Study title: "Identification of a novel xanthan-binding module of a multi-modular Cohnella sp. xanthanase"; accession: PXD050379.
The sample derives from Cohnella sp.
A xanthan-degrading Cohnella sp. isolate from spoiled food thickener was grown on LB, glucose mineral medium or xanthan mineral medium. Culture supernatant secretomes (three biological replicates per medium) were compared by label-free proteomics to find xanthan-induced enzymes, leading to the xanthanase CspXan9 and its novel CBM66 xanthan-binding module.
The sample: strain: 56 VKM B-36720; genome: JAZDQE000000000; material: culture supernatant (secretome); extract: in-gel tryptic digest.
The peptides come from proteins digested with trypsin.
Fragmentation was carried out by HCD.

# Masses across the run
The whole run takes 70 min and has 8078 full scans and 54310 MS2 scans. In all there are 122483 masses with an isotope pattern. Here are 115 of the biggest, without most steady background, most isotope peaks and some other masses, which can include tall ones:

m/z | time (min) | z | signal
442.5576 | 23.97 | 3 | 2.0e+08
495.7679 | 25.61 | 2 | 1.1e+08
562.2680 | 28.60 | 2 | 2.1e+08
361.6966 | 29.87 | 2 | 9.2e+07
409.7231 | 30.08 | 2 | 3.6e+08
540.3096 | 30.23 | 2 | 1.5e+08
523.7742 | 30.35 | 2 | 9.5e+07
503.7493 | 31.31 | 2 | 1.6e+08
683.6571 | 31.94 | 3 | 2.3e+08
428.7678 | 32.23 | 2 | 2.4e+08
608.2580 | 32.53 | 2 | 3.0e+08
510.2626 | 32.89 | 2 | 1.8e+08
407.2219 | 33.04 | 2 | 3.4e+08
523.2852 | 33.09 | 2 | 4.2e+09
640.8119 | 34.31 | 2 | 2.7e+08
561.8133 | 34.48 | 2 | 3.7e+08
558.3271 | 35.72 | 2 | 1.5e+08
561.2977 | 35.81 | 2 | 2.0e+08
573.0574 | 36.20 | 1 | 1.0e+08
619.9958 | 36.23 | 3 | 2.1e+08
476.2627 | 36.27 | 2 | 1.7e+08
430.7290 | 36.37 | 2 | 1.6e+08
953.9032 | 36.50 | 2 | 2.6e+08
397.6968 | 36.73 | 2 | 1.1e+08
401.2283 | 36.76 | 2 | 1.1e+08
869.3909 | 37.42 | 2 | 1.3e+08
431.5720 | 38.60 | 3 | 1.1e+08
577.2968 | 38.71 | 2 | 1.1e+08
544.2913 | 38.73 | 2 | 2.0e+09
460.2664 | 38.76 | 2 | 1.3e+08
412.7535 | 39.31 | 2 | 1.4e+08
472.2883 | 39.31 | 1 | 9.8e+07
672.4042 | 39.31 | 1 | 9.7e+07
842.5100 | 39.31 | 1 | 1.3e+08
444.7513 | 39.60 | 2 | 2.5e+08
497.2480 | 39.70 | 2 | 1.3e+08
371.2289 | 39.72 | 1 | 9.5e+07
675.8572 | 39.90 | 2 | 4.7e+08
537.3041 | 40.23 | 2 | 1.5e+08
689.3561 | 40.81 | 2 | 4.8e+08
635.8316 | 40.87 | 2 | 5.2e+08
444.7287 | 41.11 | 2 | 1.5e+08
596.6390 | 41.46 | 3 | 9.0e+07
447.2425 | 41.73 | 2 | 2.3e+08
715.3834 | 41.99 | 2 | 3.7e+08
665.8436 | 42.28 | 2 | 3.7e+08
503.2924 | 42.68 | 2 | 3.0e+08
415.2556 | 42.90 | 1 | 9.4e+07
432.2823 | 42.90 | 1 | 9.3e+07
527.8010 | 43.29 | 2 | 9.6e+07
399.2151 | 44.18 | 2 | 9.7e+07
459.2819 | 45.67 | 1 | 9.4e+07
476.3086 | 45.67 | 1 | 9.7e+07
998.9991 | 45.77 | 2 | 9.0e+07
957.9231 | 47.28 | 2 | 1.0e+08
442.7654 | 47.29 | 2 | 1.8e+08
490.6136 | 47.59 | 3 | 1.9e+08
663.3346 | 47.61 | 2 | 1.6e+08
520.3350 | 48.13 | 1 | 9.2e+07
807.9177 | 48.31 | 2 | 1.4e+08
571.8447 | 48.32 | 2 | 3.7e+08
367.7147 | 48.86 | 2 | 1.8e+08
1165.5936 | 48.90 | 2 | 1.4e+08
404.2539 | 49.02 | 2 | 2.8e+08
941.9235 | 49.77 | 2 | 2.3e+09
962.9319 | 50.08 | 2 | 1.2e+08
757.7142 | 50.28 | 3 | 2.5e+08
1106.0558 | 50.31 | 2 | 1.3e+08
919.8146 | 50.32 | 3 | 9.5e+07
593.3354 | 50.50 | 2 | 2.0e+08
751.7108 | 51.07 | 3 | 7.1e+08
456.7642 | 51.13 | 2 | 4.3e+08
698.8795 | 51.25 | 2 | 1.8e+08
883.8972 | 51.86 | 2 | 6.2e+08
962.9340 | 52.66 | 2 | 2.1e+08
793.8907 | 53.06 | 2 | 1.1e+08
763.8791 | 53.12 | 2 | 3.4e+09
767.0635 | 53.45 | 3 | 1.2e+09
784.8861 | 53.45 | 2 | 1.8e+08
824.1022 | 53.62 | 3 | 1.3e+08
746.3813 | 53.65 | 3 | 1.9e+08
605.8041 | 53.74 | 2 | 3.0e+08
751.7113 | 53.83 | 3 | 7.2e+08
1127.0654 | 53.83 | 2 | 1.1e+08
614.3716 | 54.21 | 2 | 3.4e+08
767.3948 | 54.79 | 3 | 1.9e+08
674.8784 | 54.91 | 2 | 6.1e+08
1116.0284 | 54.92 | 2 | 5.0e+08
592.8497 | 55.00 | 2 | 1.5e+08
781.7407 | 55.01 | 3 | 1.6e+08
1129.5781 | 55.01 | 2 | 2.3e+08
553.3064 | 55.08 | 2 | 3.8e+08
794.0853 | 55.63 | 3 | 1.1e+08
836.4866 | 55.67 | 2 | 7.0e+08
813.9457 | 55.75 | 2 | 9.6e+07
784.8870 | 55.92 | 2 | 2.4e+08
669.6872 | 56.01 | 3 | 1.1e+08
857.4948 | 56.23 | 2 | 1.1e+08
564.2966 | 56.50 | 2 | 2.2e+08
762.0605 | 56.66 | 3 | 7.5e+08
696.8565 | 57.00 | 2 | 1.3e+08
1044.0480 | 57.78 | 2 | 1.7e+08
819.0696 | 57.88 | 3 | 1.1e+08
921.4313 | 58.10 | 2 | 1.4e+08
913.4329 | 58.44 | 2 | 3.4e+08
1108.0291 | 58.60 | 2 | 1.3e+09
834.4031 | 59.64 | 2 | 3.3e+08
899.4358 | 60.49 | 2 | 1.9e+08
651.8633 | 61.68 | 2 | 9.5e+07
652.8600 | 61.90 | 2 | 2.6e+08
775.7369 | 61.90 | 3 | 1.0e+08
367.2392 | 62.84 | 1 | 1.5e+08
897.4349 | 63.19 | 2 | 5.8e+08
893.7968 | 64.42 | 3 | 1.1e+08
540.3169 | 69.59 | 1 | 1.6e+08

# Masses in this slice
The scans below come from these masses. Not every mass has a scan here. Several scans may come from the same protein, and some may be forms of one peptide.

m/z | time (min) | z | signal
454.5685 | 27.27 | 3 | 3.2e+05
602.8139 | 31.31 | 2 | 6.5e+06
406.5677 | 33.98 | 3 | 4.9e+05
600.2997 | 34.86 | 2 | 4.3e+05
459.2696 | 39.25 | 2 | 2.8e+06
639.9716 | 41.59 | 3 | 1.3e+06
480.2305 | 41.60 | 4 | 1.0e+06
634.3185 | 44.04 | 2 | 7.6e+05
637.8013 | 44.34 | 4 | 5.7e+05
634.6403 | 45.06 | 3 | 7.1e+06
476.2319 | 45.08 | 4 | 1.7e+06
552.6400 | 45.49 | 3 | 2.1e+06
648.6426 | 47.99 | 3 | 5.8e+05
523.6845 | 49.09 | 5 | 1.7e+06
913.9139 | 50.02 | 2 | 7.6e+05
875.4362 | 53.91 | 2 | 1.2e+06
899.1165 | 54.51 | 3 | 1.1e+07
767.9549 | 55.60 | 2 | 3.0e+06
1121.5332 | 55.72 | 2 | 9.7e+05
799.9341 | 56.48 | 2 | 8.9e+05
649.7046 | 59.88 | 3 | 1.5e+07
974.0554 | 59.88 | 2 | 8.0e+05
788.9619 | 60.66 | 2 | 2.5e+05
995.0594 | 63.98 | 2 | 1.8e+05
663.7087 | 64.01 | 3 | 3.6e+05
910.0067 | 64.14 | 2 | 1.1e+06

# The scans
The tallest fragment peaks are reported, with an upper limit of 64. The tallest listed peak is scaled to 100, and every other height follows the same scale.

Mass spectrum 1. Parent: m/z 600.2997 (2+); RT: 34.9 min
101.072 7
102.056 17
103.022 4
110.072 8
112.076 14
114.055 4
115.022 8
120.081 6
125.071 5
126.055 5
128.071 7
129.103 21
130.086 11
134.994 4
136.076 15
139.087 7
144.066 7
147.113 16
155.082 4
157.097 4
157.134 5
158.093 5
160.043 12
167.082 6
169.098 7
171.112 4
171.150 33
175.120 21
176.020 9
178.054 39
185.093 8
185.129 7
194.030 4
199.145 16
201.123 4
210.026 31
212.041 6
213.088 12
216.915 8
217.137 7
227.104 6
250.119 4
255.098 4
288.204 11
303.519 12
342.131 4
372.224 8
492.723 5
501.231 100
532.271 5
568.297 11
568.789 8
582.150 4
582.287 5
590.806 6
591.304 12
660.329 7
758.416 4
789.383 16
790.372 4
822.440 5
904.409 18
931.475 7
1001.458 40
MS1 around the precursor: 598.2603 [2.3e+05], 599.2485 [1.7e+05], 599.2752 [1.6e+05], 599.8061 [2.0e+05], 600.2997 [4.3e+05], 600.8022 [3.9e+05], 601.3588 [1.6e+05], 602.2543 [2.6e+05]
Peak annotations:
* 175.120 = y1
* 288.204 = y2
* 532.271 = y4
* 660.329 = y5
* 789.383 = y6
* 904.409 = y7
* 1001.458 = y8
* 501.231 = y8(2+)
* 199.145 = b2
* 158.093 = y1-NH3
* 492.723 = y8-NH3(2+)
* 171.150 = a2
* 342.131 = internal-PDE
* 101.072 = imm(Q)
* 102.056 = imm(E)
Peptide call: VVPDEQDELR (confident)
Source protein: MogA/MoaB family molybdenum cofactor biosynthesis protein (KB449_04470, A0ABT6TCY8, Cohnella hashimotonis)

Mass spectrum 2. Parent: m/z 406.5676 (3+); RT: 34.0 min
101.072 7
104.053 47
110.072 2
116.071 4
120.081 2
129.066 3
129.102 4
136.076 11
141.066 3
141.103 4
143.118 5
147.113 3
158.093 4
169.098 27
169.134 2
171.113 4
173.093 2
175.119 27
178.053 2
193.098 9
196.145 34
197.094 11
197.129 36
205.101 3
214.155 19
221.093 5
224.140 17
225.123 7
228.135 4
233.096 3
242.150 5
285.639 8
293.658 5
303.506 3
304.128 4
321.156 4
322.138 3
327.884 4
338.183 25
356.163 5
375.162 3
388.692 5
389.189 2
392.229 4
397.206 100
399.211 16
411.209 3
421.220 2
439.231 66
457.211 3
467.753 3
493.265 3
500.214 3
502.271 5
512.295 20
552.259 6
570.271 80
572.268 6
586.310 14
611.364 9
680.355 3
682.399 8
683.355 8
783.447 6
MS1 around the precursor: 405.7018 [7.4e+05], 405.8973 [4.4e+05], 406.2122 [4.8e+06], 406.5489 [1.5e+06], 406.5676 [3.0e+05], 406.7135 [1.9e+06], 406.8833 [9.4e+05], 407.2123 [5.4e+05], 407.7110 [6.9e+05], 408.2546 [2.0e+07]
Peak annotations:
* 175.119 = y1
* 224.140 = y4(2+)
* 411.209 = y8(2+)
* 467.753 = y9(2+)
* 171.113 = b2
* 158.093 = y1-NH3
* 143.118 = a2
Peptide call: VALLTASDKGSR (doubtful)
Source protein: MogA/MoaB family molybdenum cofactor biosynthesis protein (KB449_04470, A0ABT6TCY8, Cohnella hashimotonis), if the peptide is right

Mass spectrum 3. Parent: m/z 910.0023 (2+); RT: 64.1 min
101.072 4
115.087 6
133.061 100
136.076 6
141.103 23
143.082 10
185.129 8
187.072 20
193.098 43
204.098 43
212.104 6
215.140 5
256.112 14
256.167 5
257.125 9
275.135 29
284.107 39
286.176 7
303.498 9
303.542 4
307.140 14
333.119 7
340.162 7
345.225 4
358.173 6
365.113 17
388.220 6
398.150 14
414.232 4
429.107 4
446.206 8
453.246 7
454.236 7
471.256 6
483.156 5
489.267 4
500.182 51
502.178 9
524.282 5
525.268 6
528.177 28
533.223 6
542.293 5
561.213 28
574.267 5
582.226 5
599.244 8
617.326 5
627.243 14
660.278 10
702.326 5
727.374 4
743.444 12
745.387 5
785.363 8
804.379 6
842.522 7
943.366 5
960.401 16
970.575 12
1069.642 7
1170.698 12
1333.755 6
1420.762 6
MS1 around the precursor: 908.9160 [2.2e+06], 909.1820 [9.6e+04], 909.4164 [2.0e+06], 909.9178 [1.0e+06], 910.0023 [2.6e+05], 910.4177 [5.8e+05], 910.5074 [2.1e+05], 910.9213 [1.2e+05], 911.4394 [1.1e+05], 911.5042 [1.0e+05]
Peak annotations:
* 345.225 = y3
* 743.444 = y7
* 842.522 = y8
* 970.575 = y9
* 1069.642 = y10
* 1170.698 = y11
* 1333.755 = y12
* 1420.762 = y13
* 101.072 = imm(Q)
* 136.076 = imm(Y)
Peptide call: VDIASYTVQVGDLIGLR (fairly confident)
Source protein: Small ribosomal subunit protein uS4 (rpsD, A0ABT6TJJ8, Cohnella hashimotonis)

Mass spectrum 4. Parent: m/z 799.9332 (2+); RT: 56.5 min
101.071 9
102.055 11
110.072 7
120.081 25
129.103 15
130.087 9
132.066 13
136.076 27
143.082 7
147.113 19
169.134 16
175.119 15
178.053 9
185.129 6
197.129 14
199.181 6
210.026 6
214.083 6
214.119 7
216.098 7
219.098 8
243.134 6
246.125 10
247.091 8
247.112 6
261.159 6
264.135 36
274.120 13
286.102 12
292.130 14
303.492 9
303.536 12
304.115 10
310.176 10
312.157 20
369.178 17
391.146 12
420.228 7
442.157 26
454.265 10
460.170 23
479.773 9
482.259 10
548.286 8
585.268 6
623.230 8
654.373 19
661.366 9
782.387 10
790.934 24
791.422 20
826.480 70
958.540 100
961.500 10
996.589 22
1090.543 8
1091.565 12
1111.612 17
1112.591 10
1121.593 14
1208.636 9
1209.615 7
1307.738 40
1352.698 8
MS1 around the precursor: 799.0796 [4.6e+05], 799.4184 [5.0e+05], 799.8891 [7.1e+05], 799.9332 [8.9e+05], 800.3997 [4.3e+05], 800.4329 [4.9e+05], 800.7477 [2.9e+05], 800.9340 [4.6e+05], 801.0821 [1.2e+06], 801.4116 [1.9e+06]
Peak annotations:
* 175.119 = y1
* 826.480 = y8
* 996.589 = y10
* 1111.612 = y11
* 1307.738 = y13
* 654.373 = y13(2+)
* 292.130 = b2
* 274.120 = b2-H2O
* 585.268 = b5-H2O
* 101.071 = a1
* 264.135 = a2
* 790.934 = precursor-H2O(2+)
* 791.422 = precursor-NH3(2+)
* 312.157 = internal-PVD
* 369.178 = internal-PVDG
* 482.259 = internal-PVDGL
* 102.055 = imm(E)
* 136.076 = imm(Y)
Peptide call: QYPVDGLPEIALAGR (fairly confident)
Source protein: Probable GTP-binding protein EngB (yihA, A0ABT6TE20, Cohnella hashimotonis)

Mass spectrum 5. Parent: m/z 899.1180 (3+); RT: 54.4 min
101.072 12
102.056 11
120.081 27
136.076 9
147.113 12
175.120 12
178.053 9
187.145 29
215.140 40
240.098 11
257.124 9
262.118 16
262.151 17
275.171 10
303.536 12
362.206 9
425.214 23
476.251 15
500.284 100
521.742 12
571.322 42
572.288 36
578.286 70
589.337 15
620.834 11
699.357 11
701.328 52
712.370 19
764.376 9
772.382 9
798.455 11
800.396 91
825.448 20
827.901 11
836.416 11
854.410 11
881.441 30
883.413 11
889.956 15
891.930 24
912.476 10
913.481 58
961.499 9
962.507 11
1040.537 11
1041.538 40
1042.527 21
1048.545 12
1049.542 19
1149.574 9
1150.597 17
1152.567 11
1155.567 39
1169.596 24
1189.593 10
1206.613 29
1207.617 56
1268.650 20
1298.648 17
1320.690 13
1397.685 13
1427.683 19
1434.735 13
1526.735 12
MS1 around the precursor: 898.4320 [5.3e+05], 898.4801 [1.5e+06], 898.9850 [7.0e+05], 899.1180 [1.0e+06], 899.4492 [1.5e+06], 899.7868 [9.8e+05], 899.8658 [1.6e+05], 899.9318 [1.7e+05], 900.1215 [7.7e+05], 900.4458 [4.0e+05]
Peak annotations: none
Peptide call: no peptide assigned

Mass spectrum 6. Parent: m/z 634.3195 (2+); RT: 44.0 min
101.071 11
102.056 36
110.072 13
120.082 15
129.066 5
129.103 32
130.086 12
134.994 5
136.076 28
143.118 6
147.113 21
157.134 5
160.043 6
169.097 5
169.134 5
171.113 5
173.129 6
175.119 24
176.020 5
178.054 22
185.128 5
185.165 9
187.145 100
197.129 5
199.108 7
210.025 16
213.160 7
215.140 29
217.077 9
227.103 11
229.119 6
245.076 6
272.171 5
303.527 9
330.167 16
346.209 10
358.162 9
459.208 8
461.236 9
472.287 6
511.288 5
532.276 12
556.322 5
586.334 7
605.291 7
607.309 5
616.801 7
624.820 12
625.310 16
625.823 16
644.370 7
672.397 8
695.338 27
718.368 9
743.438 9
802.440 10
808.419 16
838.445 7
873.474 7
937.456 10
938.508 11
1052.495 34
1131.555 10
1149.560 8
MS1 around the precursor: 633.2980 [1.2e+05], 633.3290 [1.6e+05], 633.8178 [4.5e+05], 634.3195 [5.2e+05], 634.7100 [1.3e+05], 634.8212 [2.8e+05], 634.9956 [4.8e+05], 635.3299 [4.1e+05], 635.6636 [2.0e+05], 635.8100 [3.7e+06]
Peak annotations:
* 147.113 = y1
* 346.209 = y3
* 461.236 = y4
* 532.276 = y5
* 695.338 = y6
* 808.419 = y7
* 937.456 = y8
* 1052.495 = y9
* 215.140 = b2
* 330.167 = b3
* 459.208 = b4
* 129.103 = y1-H2O
* 130.086 = y1-NH3
* 197.129 = b2-H2O
* 187.145 = a2
* 625.310 = precursor-NH3(2+)
* 229.119 = internal-LD
* 245.076 = internal-DE
* 358.162 = internal-LDE
* 101.071 = imm(Q)
* 102.056 = imm(E)
* 136.076 = imm(Y)
Peptide call: TLDELYADAQK isolated at M+1 (confident)
Source protein: Extracellular solute-binding protein (KB449_17000, A0ABT6TLI8, Cohnella hashimotonis)

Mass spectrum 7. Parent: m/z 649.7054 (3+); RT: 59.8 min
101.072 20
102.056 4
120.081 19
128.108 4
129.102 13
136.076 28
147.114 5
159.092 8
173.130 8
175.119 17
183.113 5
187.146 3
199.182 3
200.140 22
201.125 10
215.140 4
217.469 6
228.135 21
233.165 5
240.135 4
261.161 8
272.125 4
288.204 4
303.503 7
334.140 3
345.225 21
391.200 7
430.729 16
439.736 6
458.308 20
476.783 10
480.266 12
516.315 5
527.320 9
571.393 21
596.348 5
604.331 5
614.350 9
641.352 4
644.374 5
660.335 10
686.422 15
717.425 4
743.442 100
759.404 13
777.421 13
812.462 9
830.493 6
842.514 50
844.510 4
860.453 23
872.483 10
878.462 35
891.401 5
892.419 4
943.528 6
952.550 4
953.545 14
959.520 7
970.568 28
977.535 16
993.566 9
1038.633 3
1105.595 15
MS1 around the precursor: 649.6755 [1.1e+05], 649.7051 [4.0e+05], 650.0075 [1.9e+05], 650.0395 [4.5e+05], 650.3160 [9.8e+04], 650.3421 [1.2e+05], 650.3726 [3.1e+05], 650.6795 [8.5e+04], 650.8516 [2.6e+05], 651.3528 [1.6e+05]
Relative to scan 3, the neutral mass is about 128.10 Da heavier. Recurring here: scan 3's y3, y7, y8 and y9.
Peak annotations:
* 175.119 = y1
* 288.204 = y2
* 345.225 = y3
* 458.308 = y4
* 571.393 = y5
* 686.422 = y6
* 743.442 = y7
* 842.514 = y8
* 970.568 = y9
* 527.320 = b5
* 614.350 = b6
* 777.421 = b7
* 878.462 = b8
* 439.736 = b8(2+)
* 977.535 = b9
* 1105.595 = b10
* 952.550 = y9-H2O
* 953.545 = y9-NH3
* 476.783 = y9-H2O(2+)
* 596.348 = b6-H2O
* 759.404 = b7-H2O
* 430.729 = b8-H2O(2+)
* 959.520 = b9-H2O
* 480.266 = b9-H2O(2+)
* 173.130 = internal-TV-CO
* 183.113 = internal-TV-H2O
* 200.140 = internal-VQ-CO
* 201.125 = internal-TV
* 228.135 = internal-VQ
* 272.125 = internal-VGD
* 101.072 = imm(Q)
* 136.076 = imm(Y)
Peptide call: KVDIASYTVQVGDLIGLR (confident)
Source protein: Small ribosomal subunit protein uS4 (rpsD, A0ABT6TJJ8, Cohnella hashimotonis)

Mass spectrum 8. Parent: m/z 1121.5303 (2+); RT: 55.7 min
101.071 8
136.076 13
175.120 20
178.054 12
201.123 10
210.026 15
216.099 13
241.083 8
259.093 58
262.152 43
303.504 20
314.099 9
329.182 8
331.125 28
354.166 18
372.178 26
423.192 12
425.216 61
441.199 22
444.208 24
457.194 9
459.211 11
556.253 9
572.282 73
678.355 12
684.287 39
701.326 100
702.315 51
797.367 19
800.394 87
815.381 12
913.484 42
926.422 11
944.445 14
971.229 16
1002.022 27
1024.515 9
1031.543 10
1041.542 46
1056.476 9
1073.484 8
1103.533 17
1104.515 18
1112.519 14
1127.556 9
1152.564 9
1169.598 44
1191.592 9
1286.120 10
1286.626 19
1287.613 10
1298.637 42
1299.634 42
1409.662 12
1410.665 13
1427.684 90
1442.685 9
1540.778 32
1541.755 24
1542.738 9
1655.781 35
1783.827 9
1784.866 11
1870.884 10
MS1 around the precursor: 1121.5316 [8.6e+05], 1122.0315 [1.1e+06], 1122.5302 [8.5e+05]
Peak annotations: none
Peptide call: not identified

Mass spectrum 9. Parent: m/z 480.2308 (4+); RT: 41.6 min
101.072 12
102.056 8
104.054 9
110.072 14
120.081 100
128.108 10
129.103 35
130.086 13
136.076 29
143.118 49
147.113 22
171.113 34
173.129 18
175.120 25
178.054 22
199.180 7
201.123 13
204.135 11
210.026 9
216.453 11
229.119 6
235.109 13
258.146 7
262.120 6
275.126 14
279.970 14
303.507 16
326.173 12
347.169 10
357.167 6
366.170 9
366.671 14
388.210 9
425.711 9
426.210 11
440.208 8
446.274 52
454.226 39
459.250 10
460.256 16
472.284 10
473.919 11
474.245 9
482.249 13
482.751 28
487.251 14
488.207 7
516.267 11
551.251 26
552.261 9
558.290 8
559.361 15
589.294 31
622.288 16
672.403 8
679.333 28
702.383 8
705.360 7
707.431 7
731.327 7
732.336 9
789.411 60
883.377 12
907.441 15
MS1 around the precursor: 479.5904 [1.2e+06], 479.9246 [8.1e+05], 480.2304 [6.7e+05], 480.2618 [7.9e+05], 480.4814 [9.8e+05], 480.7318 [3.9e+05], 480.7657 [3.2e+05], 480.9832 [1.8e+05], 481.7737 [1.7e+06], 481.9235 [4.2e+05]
Peak annotations:
* 147.113 = y1
* 204.135 = y2
* 551.251 = y5
* 622.288 = y6
* 275.126 = b2
* 388.210 = b3
* 459.250 = b4
* 516.267 = b5
* 679.333 = b6
* 907.441 = b8
* 454.226 = b8(2+)
* 129.103 = y1-H2O
* 130.086 = y1-NH3
* 487.251 = y5-CH4SO
* 558.290 = y6-CH4SO
* 732.336 = y7-H2O
* 366.671 = y7-H2O(2+)
* 101.072 = imm(Q)
* 102.056 = imm(E)
* 104.054 = imm(M)
* 110.072 = imm(H)
* 120.081 = imm(F)
* 136.076 = imm(Y)
Peptide call: HHIAGYLDFNQAAM(+15.99)EGK (confident)
Source protein: Small ribosomal subunit protein uS4 (rpsD, A0ABT6TJJ8, Cohnella hashimotonis)

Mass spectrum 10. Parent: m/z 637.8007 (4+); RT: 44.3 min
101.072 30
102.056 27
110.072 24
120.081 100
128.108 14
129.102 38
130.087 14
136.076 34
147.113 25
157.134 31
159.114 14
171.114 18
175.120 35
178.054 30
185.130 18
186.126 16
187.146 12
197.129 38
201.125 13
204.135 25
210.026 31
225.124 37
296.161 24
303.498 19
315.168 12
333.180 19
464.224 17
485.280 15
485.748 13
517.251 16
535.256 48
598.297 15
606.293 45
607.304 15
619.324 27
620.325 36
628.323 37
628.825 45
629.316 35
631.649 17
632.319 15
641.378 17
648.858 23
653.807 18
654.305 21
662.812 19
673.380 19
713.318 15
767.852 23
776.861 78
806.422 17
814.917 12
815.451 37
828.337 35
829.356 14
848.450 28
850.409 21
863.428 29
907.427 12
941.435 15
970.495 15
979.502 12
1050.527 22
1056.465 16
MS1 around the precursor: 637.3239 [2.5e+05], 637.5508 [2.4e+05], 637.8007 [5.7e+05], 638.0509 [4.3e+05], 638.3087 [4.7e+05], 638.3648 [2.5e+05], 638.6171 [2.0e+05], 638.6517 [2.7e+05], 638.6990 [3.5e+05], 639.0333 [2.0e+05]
Peak annotations:
* 147.113 = y1
* 204.135 = y2
* 333.180 = y3
* 464.224 = y4
* 535.256 = y5
* 606.293 = y6
* 517.251 = b9(2+)
* 662.812 = b12(2+)
* 776.861 = b14(2+)
* 850.409 = b15(2+)
* 907.427 = b16(2+)
* 129.102 = y1-H2O
* 130.087 = y1-NH3
* 186.126 = y2-H2O
* 315.168 = y3-H2O
* 713.318 = y13-H2O(2+)
* 653.807 = b12-H2O(2+)
* 654.305 = b12-NH3(2+)
* 767.852 = b14-H2O(2+)
* 102.056 = a1
* 101.072 = imm(Q)
* 110.072 = imm(H)
* 120.081 = imm(F)
* 136.076 = imm(Y)
Peptide call: EASDSRHHIAGYLDFNQAAMEGK isolated at M+1 (confident)
Source protein: Small ribosomal subunit protein uS4 (rpsD, A0ABT6TJJ8, Cohnella hashimotonis)

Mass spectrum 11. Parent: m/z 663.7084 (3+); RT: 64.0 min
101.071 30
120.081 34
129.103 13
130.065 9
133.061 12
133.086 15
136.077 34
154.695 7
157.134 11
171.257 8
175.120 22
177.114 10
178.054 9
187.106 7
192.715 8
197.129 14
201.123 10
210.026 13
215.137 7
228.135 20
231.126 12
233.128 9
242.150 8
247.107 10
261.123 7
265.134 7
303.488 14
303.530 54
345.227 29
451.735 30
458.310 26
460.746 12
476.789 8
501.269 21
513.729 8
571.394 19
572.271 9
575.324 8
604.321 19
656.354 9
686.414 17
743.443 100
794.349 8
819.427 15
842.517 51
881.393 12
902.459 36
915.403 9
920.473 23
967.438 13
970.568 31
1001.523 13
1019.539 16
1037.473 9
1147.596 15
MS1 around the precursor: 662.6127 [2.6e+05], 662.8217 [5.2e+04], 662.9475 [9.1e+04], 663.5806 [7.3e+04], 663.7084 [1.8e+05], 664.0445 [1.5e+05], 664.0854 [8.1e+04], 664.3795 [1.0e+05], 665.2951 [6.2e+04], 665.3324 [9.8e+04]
Peak annotations: none
Peptide call: unknown

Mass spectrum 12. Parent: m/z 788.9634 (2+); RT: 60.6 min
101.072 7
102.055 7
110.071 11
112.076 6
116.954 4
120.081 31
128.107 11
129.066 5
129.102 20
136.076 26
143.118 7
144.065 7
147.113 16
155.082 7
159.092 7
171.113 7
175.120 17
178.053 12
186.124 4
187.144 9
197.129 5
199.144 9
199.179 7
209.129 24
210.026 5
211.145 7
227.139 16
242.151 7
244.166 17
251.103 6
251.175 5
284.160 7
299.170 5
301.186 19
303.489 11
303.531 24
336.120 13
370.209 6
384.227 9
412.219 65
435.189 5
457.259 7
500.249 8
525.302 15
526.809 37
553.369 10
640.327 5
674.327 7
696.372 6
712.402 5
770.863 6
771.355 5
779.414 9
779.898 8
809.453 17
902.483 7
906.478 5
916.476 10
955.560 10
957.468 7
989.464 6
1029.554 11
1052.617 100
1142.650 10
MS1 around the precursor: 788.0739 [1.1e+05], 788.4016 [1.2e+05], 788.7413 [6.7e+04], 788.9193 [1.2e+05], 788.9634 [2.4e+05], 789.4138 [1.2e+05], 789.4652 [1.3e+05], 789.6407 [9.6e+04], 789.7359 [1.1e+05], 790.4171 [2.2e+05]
Peak annotations:
* 147.113 = y1
* 244.166 = y2
* 553.369 = y5
* 955.560 = y9
* 1052.617 = y10
* 526.809 = y10(2+)
* 227.139 = b2
* 284.160 = b3
* 412.219 = b4
* 525.302 = b5
* 129.102 = y1-H2O
* 209.129 = b2-H2O
* 906.478 = b9-NH3
* 128.107 = a1
* 199.144 = a2
* 384.227 = a4
* 129.066 = internal-AG
* 155.082 = internal-PG
* 197.129 = internal-PV
* 211.145 = internal-LP
* 242.151 = internal-QL
* 299.170 = internal-GQL
* 370.209 = internal-AGQL
* 500.249 = internal-PPGFT
* 101.072 = imm(Q)
* 120.081 = imm(F)
Peptide call: (+42.01)-LAGQLPPGFTPVLPK (fairly confident)
Source protein: GerMN domain-containing protein (KB449_07545, A0ABT6TDA4, Cohnella hashimotonis)

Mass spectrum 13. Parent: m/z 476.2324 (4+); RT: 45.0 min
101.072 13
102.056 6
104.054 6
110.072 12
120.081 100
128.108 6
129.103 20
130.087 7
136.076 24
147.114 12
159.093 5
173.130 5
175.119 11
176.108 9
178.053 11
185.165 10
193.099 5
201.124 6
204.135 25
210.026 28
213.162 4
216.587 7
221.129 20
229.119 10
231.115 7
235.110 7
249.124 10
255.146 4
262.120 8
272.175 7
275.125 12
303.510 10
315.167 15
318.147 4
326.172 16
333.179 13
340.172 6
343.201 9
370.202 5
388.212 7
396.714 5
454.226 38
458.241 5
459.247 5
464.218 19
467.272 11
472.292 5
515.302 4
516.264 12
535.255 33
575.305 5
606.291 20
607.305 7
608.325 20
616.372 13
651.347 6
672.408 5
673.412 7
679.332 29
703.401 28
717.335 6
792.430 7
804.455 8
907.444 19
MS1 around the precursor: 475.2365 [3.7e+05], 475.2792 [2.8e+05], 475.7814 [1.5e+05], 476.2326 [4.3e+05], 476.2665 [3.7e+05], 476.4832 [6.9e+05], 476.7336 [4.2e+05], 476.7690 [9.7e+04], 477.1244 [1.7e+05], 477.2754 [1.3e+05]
Against scan 9, the neutral mass is about 15.99 Da lighter. Recurring here: that scan's b3, b4, b5, b6, b8, b8(2+), y1 and y2. Shifted by that mass: scan 9's y5 to 535.255, y6 to 606.291.
Peak annotations:
* 147.114 = y1
* 204.135 = y2
* 333.179 = y3
* 464.218 = y4
* 535.255 = y5
* 606.291 = y6
* 275.125 = b2
* 388.212 = b3
* 459.247 = b4
* 516.264 = b5
* 679.332 = b6
* 340.172 = b6(2+)
* 792.430 = b7
* 396.714 = b7(2+)
* 907.444 = b8
* 454.226 = b8(2+)
* 129.103 = y1-H2O
* 130.087 = y1-NH3
* 315.167 = y3-H2O
* 717.335 = y7-NH3
* 370.202 = b3-H2O
* 201.124 = internal-LD-CO
* 229.119 = internal-LD
* 262.120 = internal-FN
* 101.072 = imm(Q)
* 102.056 = imm(E)
* 104.054 = imm(M)
* 110.072 = imm(H)
* 120.081 = imm(F)
* 136.076 = imm(Y)
Peptide call: HHIAGYLDFNQAAMEGK (confident)
Source protein: Small ribosomal subunit protein uS4 (rpsD, A0ABT6TJJ8, Cohnella hashimotonis)

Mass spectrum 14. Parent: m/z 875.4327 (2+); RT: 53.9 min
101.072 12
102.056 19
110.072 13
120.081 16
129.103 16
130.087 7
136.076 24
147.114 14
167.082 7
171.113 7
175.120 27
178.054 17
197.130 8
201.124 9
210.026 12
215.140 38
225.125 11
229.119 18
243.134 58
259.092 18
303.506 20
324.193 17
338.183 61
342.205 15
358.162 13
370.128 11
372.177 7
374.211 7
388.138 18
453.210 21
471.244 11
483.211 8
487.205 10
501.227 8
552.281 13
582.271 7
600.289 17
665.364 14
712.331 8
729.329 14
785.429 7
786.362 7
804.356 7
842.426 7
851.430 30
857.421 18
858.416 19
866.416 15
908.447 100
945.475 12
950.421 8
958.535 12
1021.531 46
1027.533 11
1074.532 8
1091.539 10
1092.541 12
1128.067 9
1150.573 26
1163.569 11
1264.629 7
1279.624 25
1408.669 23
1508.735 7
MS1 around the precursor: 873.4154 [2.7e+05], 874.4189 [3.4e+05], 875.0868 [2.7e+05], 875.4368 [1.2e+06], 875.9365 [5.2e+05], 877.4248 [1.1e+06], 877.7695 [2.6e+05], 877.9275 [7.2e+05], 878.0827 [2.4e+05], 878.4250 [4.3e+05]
Peak annotations:
* 175.120 = y1
* 338.183 = y2
* 453.210 = y3
* 552.281 = y4
* 665.364 = y5
* 851.430 = y7
* 908.447 = y8
* 1021.531 = y9
* 1150.573 = y10
* 1279.624 = y11
* 1408.669 = y12
* 243.134 = b2
* 342.205 = b3
* 471.244 = b4
* 600.289 = b5
* 729.329 = b6
* 842.426 = b7
* 225.125 = b2-H2O
* 324.193 = b3-H2O
* 582.271 = b5-H2O
* 102.056 = a1
* 215.140 = a2
* 866.416 = precursor-H2O(2+)
* 171.113 = internal-LG
* 201.124 = internal-VE-CO
* 229.119 = internal-VE
* 259.092 = internal-EE
* 358.162 = internal-VEE
* 370.128 = internal-EEE-H2O
* 372.177 = internal-EEL
* 388.138 = internal-EEE
* 487.205 = internal-VEEE
* 136.076 = imm(Y)
Peptide call: ELVEEELGGEIVDYR (confident)
Source protein: MogA/MoaB family molybdenum cofactor biosynthesis protein (KB449_04470, A0ABT6TCY8, Cohnella hashimotonis)

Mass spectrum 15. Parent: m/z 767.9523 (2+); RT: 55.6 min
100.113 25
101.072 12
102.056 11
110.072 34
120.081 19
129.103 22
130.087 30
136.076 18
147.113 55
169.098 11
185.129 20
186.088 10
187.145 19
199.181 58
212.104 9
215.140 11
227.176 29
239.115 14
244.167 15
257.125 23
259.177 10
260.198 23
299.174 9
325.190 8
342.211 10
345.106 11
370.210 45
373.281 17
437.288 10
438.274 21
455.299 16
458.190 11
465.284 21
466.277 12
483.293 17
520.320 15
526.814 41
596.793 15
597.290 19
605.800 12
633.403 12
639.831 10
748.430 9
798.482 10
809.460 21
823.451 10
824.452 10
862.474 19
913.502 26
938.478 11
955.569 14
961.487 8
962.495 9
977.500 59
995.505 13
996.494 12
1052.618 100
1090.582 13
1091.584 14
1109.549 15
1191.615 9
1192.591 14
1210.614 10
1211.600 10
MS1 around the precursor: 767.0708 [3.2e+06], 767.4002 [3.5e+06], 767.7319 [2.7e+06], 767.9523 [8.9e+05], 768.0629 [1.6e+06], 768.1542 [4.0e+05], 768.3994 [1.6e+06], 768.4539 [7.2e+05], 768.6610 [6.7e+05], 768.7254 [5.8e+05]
Relative to scan 12, the neutral mass is about 42.02 Da lighter. Shared peaks include scan 12's y1, y2, y9, y10 and y10(2+).
Peak annotations:
* 147.113 = y1
* 244.167 = y2
* 955.569 = y9
* 1052.618 = y10
* 526.814 = y10(2+)
* 185.129 = b2
* 370.210 = b4
* 483.293 = b5
* 129.103 = y1-H2O
* 130.087 = y1-NH3
* 465.284 = b5-H2O
* 455.299 = a5
* 257.125 = internal-AGQ
* 299.174 = internal-GQL
* 101.072 = imm(Q)
* 120.081 = imm(F)
Peptide call: LAGQLPPGFTPVLPK (fairly confident)
Source protein: GerMN domain-containing protein (KB449_07545, A0ABT6TDA4, Cohnella hashimotonis)
Likely also present: IITHPNFNGNTLDNDIM(+15.99)LIK/3 at m/z 767.06, with b2 227.176, y2 260.198, y3 373.281, y4 520.320, y5 633.403, y6 748.430, b7 823.451, y7 862.474, y8 977.500, y9 1090.582

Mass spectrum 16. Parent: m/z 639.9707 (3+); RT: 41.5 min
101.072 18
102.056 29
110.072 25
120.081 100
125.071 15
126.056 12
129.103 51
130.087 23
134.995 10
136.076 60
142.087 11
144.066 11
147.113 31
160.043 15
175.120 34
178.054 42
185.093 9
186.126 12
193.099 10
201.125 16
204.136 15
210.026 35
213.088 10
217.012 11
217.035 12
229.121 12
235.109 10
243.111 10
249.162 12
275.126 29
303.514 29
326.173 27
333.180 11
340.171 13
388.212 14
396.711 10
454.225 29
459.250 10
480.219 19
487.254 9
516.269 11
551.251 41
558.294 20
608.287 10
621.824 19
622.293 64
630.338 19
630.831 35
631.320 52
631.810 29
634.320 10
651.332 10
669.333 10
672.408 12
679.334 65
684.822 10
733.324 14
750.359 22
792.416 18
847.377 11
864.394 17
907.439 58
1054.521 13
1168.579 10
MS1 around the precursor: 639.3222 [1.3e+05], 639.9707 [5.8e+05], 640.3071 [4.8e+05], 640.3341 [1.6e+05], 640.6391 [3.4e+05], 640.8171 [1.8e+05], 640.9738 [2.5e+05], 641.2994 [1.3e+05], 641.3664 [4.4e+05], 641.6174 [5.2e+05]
Same neutral mass as scan 9, in a different charge state and at about the same time. Recurring here: scan 9's b5, b6, b8, b8(2+), y1, y2, y5 and y6.
Peak annotations:
* 147.113 = y1
* 204.136 = y2
* 333.180 = y3
* 480.219 = y4
* 551.251 = y5
* 622.293 = y6
* 750.359 = y7
* 864.394 = y8
* 275.126 = b2
* 388.212 = b3
* 459.250 = b4
* 516.269 = b5
* 679.334 = b6
* 340.171 = b6(2+)
* 792.416 = b7
* 396.711 = b7(2+)
* 907.439 = b8
* 454.225 = b8(2+)
* 1054.521 = b9
* 129.103 = y1-H2O
* 130.087 = y1-NH3
* 186.126 = y2-H2O
* 487.254 = y5-CH4SO
* 558.294 = y6-CH4SO
* 733.324 = y7-NH3
* 847.377 = y8-NH3
* 201.125 = internal-LD-CO
* 229.121 = internal-LD
* 243.111 = internal-NQ
* 101.072 = imm(Q)
* 102.056 = imm(E)
* 110.072 = imm(H)
* 120.081 = imm(F)
* 136.076 = imm(Y)
Peptide call: HHIAGYLDFNQAAM(+15.99)EGK (confident)
Source protein: Small ribosomal subunit protein uS4 (rpsD, A0ABT6TJJ8, Cohnella hashimotonis)

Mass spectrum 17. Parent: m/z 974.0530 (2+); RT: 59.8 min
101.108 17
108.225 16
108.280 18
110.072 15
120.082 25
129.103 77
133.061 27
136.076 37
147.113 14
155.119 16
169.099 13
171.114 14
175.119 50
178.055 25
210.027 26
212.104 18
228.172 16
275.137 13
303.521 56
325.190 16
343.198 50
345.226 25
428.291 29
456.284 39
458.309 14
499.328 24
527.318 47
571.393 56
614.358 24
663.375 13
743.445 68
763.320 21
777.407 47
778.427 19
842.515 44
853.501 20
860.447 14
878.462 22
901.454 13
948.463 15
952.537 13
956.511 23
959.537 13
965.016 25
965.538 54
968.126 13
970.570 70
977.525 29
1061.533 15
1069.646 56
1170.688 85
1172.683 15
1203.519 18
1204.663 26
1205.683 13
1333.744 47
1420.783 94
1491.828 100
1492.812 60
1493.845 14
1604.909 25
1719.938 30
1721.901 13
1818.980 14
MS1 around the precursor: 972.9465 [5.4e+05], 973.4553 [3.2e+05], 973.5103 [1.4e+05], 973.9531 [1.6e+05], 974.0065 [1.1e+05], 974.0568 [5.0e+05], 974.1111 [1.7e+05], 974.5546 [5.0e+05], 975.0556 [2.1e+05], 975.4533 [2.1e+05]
The same neutral mass as scan 7, in a different charge state and at about the same time. The peaks in common include scan 7's b9, y1, y3, y4, y5, y7, y8 and y9.
Peak annotations:
* 175.119 = y1
* 345.226 = y3
* 458.309 = y4
* 571.393 = y5
* 743.445 = y7
* 842.515 = y8
* 970.570 = y9
* 1069.646 = y10
* 1170.688 = y11
* 1333.744 = y12
* 1420.783 = y13
* 1491.828 = y14
* 1604.909 = y15
* 1719.938 = y16
* 1818.980 = y17
* 228.172 = b2
* 343.198 = b3
* 456.284 = b4
* 527.318 = b5
* 614.358 = b6
* 777.407 = b7
* 878.462 = b8
* 977.525 = b9
* 1204.663 = b11
* 325.190 = b3-H2O
* 860.447 = b8-H2O
* 959.537 = b9-H2O
* 101.108 = a1
* 428.291 = a4
* 499.328 = a5
* 965.538 = precursor-NH3(2+)
* 171.114 = internal-IG
* 136.076 = imm(Y)
Peptide call: KVDIASYTVQVGDLIGLR (confident)
Source protein: Small ribosomal subunit protein uS4 (rpsD, A0ABT6TJJ8, Cohnella hashimotonis)

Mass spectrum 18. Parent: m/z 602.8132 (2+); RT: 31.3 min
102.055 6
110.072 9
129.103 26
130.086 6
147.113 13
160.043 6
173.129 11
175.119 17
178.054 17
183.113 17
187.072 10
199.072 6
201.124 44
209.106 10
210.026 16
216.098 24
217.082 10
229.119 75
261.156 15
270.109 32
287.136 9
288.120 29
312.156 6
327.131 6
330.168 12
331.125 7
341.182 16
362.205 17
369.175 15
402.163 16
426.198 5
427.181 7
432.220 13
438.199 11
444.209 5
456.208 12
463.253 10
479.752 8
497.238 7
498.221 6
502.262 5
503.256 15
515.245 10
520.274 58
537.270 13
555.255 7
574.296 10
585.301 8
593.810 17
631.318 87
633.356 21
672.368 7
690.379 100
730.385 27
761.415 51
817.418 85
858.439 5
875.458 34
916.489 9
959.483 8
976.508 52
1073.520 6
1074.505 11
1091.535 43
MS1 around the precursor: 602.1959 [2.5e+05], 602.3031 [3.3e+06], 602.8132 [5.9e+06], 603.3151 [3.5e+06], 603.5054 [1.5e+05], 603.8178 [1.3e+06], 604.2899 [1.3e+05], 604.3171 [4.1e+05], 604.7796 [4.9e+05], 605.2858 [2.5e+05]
Peak annotations:
* 147.113 = y1
* 261.156 = y2
* 362.205 = y3
* 463.253 = y4
* 520.274 = y5
* 633.356 = y6
* 690.379 = y7
* 761.415 = y8
* 875.458 = y9
* 976.508 = y10
* 1091.535 = y11
* 229.119 = b2
* 330.168 = b3
* 444.209 = b4
* 515.245 = b5
* 129.103 = y1-H2O
* 130.086 = y1-NH3
* 502.262 = y5-H2O
* 672.368 = y7-H2O
* 858.439 = y9-NH3
* 959.483 = y10-NH3
* 479.752 = y10-H2O(2+)
* 1073.520 = y11-H2O
* 1074.505 = y11-NH3
* 537.270 = y11-H2O(2+)
* 312.156 = b3-H2O
* 426.198 = b4-H2O
* 427.181 = b4-NH3
* 497.238 = b5-H2O
* 498.221 = b5-NH3
* 201.124 = a2
* 593.810 = precursor-H2O(2+)
* 199.072 = internal-DT-H2O
* 216.098 = internal-TN
* 217.082 = internal-DT
* 287.136 = internal-TNA
* 331.125 = internal-DTN
* 402.163 = internal-DTNA
Peptide call: IDTNAGLGTTNK (confident)
Source protein: Cytochrome c oxidase subunit 2 (coxB, A0ABT6TNS7, Cohnella hashimotonis)

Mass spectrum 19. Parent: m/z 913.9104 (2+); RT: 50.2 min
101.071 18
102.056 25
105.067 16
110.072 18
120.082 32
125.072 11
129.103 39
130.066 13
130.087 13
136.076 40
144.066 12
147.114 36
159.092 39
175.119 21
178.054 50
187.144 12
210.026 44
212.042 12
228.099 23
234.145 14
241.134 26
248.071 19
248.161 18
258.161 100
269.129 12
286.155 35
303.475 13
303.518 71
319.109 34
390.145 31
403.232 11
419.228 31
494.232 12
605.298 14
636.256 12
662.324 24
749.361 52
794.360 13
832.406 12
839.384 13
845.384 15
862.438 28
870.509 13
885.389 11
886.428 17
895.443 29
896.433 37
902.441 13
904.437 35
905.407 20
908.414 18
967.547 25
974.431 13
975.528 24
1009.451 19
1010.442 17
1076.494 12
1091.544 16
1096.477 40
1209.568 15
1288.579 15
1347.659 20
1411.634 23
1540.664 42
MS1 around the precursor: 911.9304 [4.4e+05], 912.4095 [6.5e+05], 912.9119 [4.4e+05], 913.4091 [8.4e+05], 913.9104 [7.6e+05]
Peak annotations:
* 147.114 = y1
* 234.145 = y2
* 494.232 = y4
* 794.360 = y6
* 908.414 = y7
* 1009.451 = y8
* 1096.477 = y9
* 1209.568 = y10
* 605.298 = y10(2+)
* 1411.634 = y12
* 1540.664 = y13
* 286.155 = b2
* 129.103 = y1-H2O
* 130.087 = y1-NH3
* 258.161 = a2
* 102.056 = imm(E)
* 159.092 = imm(W)
Peptide call: WVESDLSTNNWEMSK isolated at M+1 (confident)
Source protein: Extracellular solute-binding protein (KB449_17000, A0ABT6TLI8, Cohnella hashimotonis)

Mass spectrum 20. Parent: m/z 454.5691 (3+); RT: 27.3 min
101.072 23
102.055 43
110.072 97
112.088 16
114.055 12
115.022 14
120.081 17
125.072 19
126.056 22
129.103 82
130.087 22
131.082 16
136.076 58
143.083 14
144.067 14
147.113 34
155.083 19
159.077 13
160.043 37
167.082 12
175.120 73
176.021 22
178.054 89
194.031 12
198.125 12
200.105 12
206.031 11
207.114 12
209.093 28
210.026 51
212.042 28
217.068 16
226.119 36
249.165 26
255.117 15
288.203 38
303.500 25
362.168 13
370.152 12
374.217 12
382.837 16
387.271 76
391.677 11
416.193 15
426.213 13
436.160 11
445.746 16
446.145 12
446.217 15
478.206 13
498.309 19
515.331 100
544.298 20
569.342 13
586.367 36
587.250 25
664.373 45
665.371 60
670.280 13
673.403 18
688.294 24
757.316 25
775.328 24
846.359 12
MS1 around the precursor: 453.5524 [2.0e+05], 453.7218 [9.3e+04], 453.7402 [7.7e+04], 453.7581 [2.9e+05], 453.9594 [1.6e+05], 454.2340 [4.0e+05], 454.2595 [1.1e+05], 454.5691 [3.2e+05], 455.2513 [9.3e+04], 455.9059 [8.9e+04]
Peak annotations:
* 175.120 = y1
* 288.203 = y2
* 387.271 = y3
* 515.331 = y4
* 586.367 = y5
* 673.403 = y6
* 587.250 = b5
* 688.294 = b6
* 775.328 = b7
* 846.359 = b8
* 498.309 = y4-NH3
* 569.342 = y5-NH3
* 670.280 = b6-H2O
* 757.316 = b7-H2O
* 159.077 = a2
* 101.072 = imm(Q)
* 102.055 = imm(E)
* 112.088 = imm(R-NH3)
Peptide call: GEREDTSAQVIR isolated at M+1 (confident)
Source protein: MogA/MoaB family molybdenum cofactor biosynthesis protein (KB449_04470, A0ABT6TCY8, Cohnella hashimotonis)

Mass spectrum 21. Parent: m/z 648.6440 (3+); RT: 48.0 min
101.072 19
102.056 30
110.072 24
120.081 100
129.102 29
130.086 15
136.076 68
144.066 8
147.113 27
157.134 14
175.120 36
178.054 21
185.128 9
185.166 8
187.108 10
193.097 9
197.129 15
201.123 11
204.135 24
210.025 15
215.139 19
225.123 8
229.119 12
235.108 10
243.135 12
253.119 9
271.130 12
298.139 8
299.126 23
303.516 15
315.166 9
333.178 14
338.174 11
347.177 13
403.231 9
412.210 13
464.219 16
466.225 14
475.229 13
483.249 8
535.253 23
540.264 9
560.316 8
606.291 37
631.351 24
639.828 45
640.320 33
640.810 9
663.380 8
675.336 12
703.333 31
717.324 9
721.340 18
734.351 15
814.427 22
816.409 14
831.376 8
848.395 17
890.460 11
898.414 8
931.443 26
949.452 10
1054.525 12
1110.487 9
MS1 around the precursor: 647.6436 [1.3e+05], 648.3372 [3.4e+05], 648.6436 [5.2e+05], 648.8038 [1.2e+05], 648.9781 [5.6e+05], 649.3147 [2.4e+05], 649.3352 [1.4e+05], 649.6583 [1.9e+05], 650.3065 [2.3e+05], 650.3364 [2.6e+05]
Compared with scan 13, the neutral mass is about 42.01 Da heavier. Recurring here: scan 13's y1, y2, y3, y4, y5 and y6. Shifted by that mass, divided by the ion's charge: that scan's b6 to 721.340, b8 to 949.452, b8(2+) to 475.229.
Peak annotations:
* 147.113 = y1
* 204.135 = y2
* 333.178 = y3
* 464.219 = y4
* 535.253 = y5
* 606.291 = y6
* 734.351 = y7
* 848.395 = y8
* 1110.487 = y10
* 721.340 = b6
* 949.452 = b8
* 475.229 = b8(2+)
* 129.102 = y1-H2O
* 130.086 = y1-NH3
* 187.108 = y2-NH3
* 315.166 = y3-H2O
* 717.324 = y7-NH3
* 831.376 = y8-NH3
* 299.126 = b2-H2O
* 412.210 = b3-H2O
* 483.249 = b4-H2O
* 540.264 = b5-H2O
* 703.333 = b6-H2O
* 816.409 = b7-H2O
* 931.443 = b8-H2O
* 466.225 = b8-H2O(2+)
* 157.134 = internal-IA-CO
* 185.128 = internal-IA
* 201.123 = internal-LD-CO
* 229.119 = internal-LD
* 101.072 = imm(Q)
* 102.056 = imm(E)
* 110.072 = imm(H)
* 120.081 = imm(F)
* 136.076 = imm(Y)
Peptide call: (+42.01)-HHIAGYLDFNQAAMEGK (leaning)
Source protein: Small ribosomal subunit protein uS4 (rpsD, A0ABT6TJJ8, Cohnella hashimotonis), if the peptide is right

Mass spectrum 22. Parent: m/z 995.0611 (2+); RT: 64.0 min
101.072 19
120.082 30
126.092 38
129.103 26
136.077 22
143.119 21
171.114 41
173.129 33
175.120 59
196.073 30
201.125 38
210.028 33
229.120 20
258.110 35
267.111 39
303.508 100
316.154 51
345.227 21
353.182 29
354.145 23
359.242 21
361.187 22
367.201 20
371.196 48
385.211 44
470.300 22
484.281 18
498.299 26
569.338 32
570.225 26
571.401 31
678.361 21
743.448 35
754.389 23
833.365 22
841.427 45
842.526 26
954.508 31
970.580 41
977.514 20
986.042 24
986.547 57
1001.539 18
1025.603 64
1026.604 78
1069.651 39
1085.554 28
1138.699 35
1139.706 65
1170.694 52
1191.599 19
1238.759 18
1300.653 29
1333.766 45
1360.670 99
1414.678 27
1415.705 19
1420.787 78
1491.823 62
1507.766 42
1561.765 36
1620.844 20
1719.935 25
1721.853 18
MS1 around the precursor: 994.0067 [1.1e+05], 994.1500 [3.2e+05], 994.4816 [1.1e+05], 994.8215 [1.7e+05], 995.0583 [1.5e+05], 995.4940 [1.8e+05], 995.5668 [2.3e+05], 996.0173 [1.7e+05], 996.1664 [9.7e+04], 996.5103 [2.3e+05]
Compared with scan 7, the neutral mass is about 42.01 Da heavier. Shared peaks include scan 7's y1, y3, y5, y7, y8 and y9. Moved by the same mass: scan 7's b5 to 569.338.
Peak annotations:
* 175.120 = y1
* 345.227 = y3
* 571.401 = y5
* 743.448 = y7
* 842.526 = y8
* 970.580 = y9
* 1069.651 = y10
* 1170.694 = y11
* 1333.766 = y12
* 1420.787 = y13
* 1491.823 = y14
* 1719.935 = y16
* 171.114 = b1
* 385.211 = b3
* 498.299 = b4
* 569.338 = b5
* 367.201 = b3-H2O
* 1001.539 = b9-H2O
* 143.119 = a1
* 470.300 = a4
* 986.042 = precursor-H2O(2+)
* 986.547 = precursor-NH3(2+)
* 101.072 = imm(Q)
* 136.077 = imm(Y)
Peptide call: (+42.01)-KVDIASYTVQVGDLIGLR (fairly confident)
Source protein: Small ribosomal subunit protein uS4 (rpsD, A0ABT6TJJ8, Cohnella hashimotonis)

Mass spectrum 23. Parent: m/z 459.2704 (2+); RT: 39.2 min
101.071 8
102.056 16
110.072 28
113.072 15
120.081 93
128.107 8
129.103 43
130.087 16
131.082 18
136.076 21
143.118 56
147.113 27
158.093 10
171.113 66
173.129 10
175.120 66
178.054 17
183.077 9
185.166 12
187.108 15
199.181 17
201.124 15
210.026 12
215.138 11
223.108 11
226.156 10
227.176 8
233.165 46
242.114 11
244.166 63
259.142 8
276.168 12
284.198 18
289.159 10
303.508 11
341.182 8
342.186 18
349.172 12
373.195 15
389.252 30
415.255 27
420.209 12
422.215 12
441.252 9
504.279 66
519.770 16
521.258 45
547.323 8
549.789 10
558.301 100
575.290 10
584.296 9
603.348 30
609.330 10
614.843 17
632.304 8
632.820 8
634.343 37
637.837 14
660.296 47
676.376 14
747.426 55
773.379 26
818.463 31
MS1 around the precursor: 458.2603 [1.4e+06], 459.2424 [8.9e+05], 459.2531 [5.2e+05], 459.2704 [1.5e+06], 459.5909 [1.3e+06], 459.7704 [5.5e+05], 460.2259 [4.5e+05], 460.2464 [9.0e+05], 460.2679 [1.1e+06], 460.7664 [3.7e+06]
Peak annotations:
* 147.113 = y1
* 349.172 = y3
* 420.209 = y4
* 521.258 = y5
* 634.343 = y6
* 747.426 = y7
* 818.463 = y8
* 171.113 = b2
* 284.198 = b3
* 129.103 = y1-H2O
* 130.087 = y1-NH3
* 143.118 = a2
Peptide call: VALLTASDK (confident)
Source protein: MogA/MoaB family molybdenum cofactor biosynthesis protein (KB449_04470, A0ABT6TCY8, Cohnella hashimotonis)

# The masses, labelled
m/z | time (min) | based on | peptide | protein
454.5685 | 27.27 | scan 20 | GEREDTSAQVIR isolated at M+1 | MogA/MoaB family molybdenum cofactor biosynthesis protein (A0ABT6TCY8)
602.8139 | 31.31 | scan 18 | IDTNAGLGTTNK | coxB
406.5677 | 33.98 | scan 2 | VALLTASDKGSR (only a guess) | MogA/MoaB family molybdenum cofactor biosynthesis protein (A0ABT6TCY8), if the peptide is right
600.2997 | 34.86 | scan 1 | VVPDEQDELR | MogA/MoaB family molybdenum cofactor biosynthesis protein (A0ABT6TCY8)
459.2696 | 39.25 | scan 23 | VALLTASDK | MogA/MoaB family molybdenum cofactor biosynthesis protein (A0ABT6TCY8)
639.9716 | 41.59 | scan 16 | HHIAGYLDFNQAAM(+15.99)EGK | rpsD
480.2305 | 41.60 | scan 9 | HHIAGYLDFNQAAM(+15.99)EGK | rpsD
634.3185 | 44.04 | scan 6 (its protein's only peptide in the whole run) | TLDELYADAQK isolated at M+1 | Extracellular solute-binding protein (A0ABT6TLI8) (rests on one peptide)
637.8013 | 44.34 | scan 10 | EASDSRHHIAGYLDFNQAAMEGK isolated at M+1 | rpsD
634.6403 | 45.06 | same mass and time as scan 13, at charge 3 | HHIAGYLDFNQAAMEGK | rpsD
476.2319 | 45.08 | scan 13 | HHIAGYLDFNQAAMEGK | rpsD
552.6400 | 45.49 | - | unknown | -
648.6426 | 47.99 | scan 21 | (+42.01)-HHIAGYLDFNQAAMEGK (uncertain) | rpsD, if the peptide is right
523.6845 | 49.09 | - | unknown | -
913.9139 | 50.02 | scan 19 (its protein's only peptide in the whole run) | WVESDLSTNNWEMSK isolated at M+1 | Extracellular solute-binding protein (A0ABT6TLI8) (rests on one peptide)
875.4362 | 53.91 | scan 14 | ELVEEELGGEIVDYR | MogA/MoaB family molybdenum cofactor biosynthesis protein (A0ABT6TCY8)
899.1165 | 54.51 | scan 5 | unknown | -
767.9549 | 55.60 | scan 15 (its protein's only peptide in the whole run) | LAGQLPPGFTPVLPK | GerMN domain-containing protein (A0ABT6TDA4) (rests on one peptide)
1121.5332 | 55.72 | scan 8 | unknown | -
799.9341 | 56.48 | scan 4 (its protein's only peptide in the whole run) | QYPVDGLPEIALAGR | yihA (rests on one peptide)
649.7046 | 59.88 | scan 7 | KVDIASYTVQVGDLIGLR | rpsD
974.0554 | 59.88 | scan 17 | KVDIASYTVQVGDLIGLR | rpsD
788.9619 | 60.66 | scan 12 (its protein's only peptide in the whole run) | (+42.01)-LAGQLPPGFTPVLPK | GerMN domain-containing protein (A0ABT6TDA4) (rests on one peptide)
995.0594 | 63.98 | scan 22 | (+42.01)-KVDIASYTVQVGDLIGLR | rpsD
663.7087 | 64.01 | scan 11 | unknown | -
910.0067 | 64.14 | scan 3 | VDIASYTVQVGDLIGLR | rpsD

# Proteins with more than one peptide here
- Scans 1, 14, 20 and 23: 4 peptides of MogA/MoaB family molybdenum cofactor biosynthesis protein (KB449_04470, A0ABT6TCY8, Cohnella hashimotonis). These scans cover residues 5-13 and 17-53 of its 164 residues. Scan 2 may belong here too.
- Scans 3, 7, 9, 10, 13, 16, 17 and 22: 4 peptides of Small ribosomal subunit protein uS4 (rpsD, A0ABT6TJJ8, Cohnella hashimotonis). These scans cover residues 124-141 and 152-174 of its 199 residues. Scan 21 may belong here too.
- Scans 6 and 19: 2 peptides of Extracellular solute-binding protein (KB449_17000, A0ABT6TLI8, Cohnella hashimotonis). These scans cover residues 187-197 and 265-279 of its 444 residues.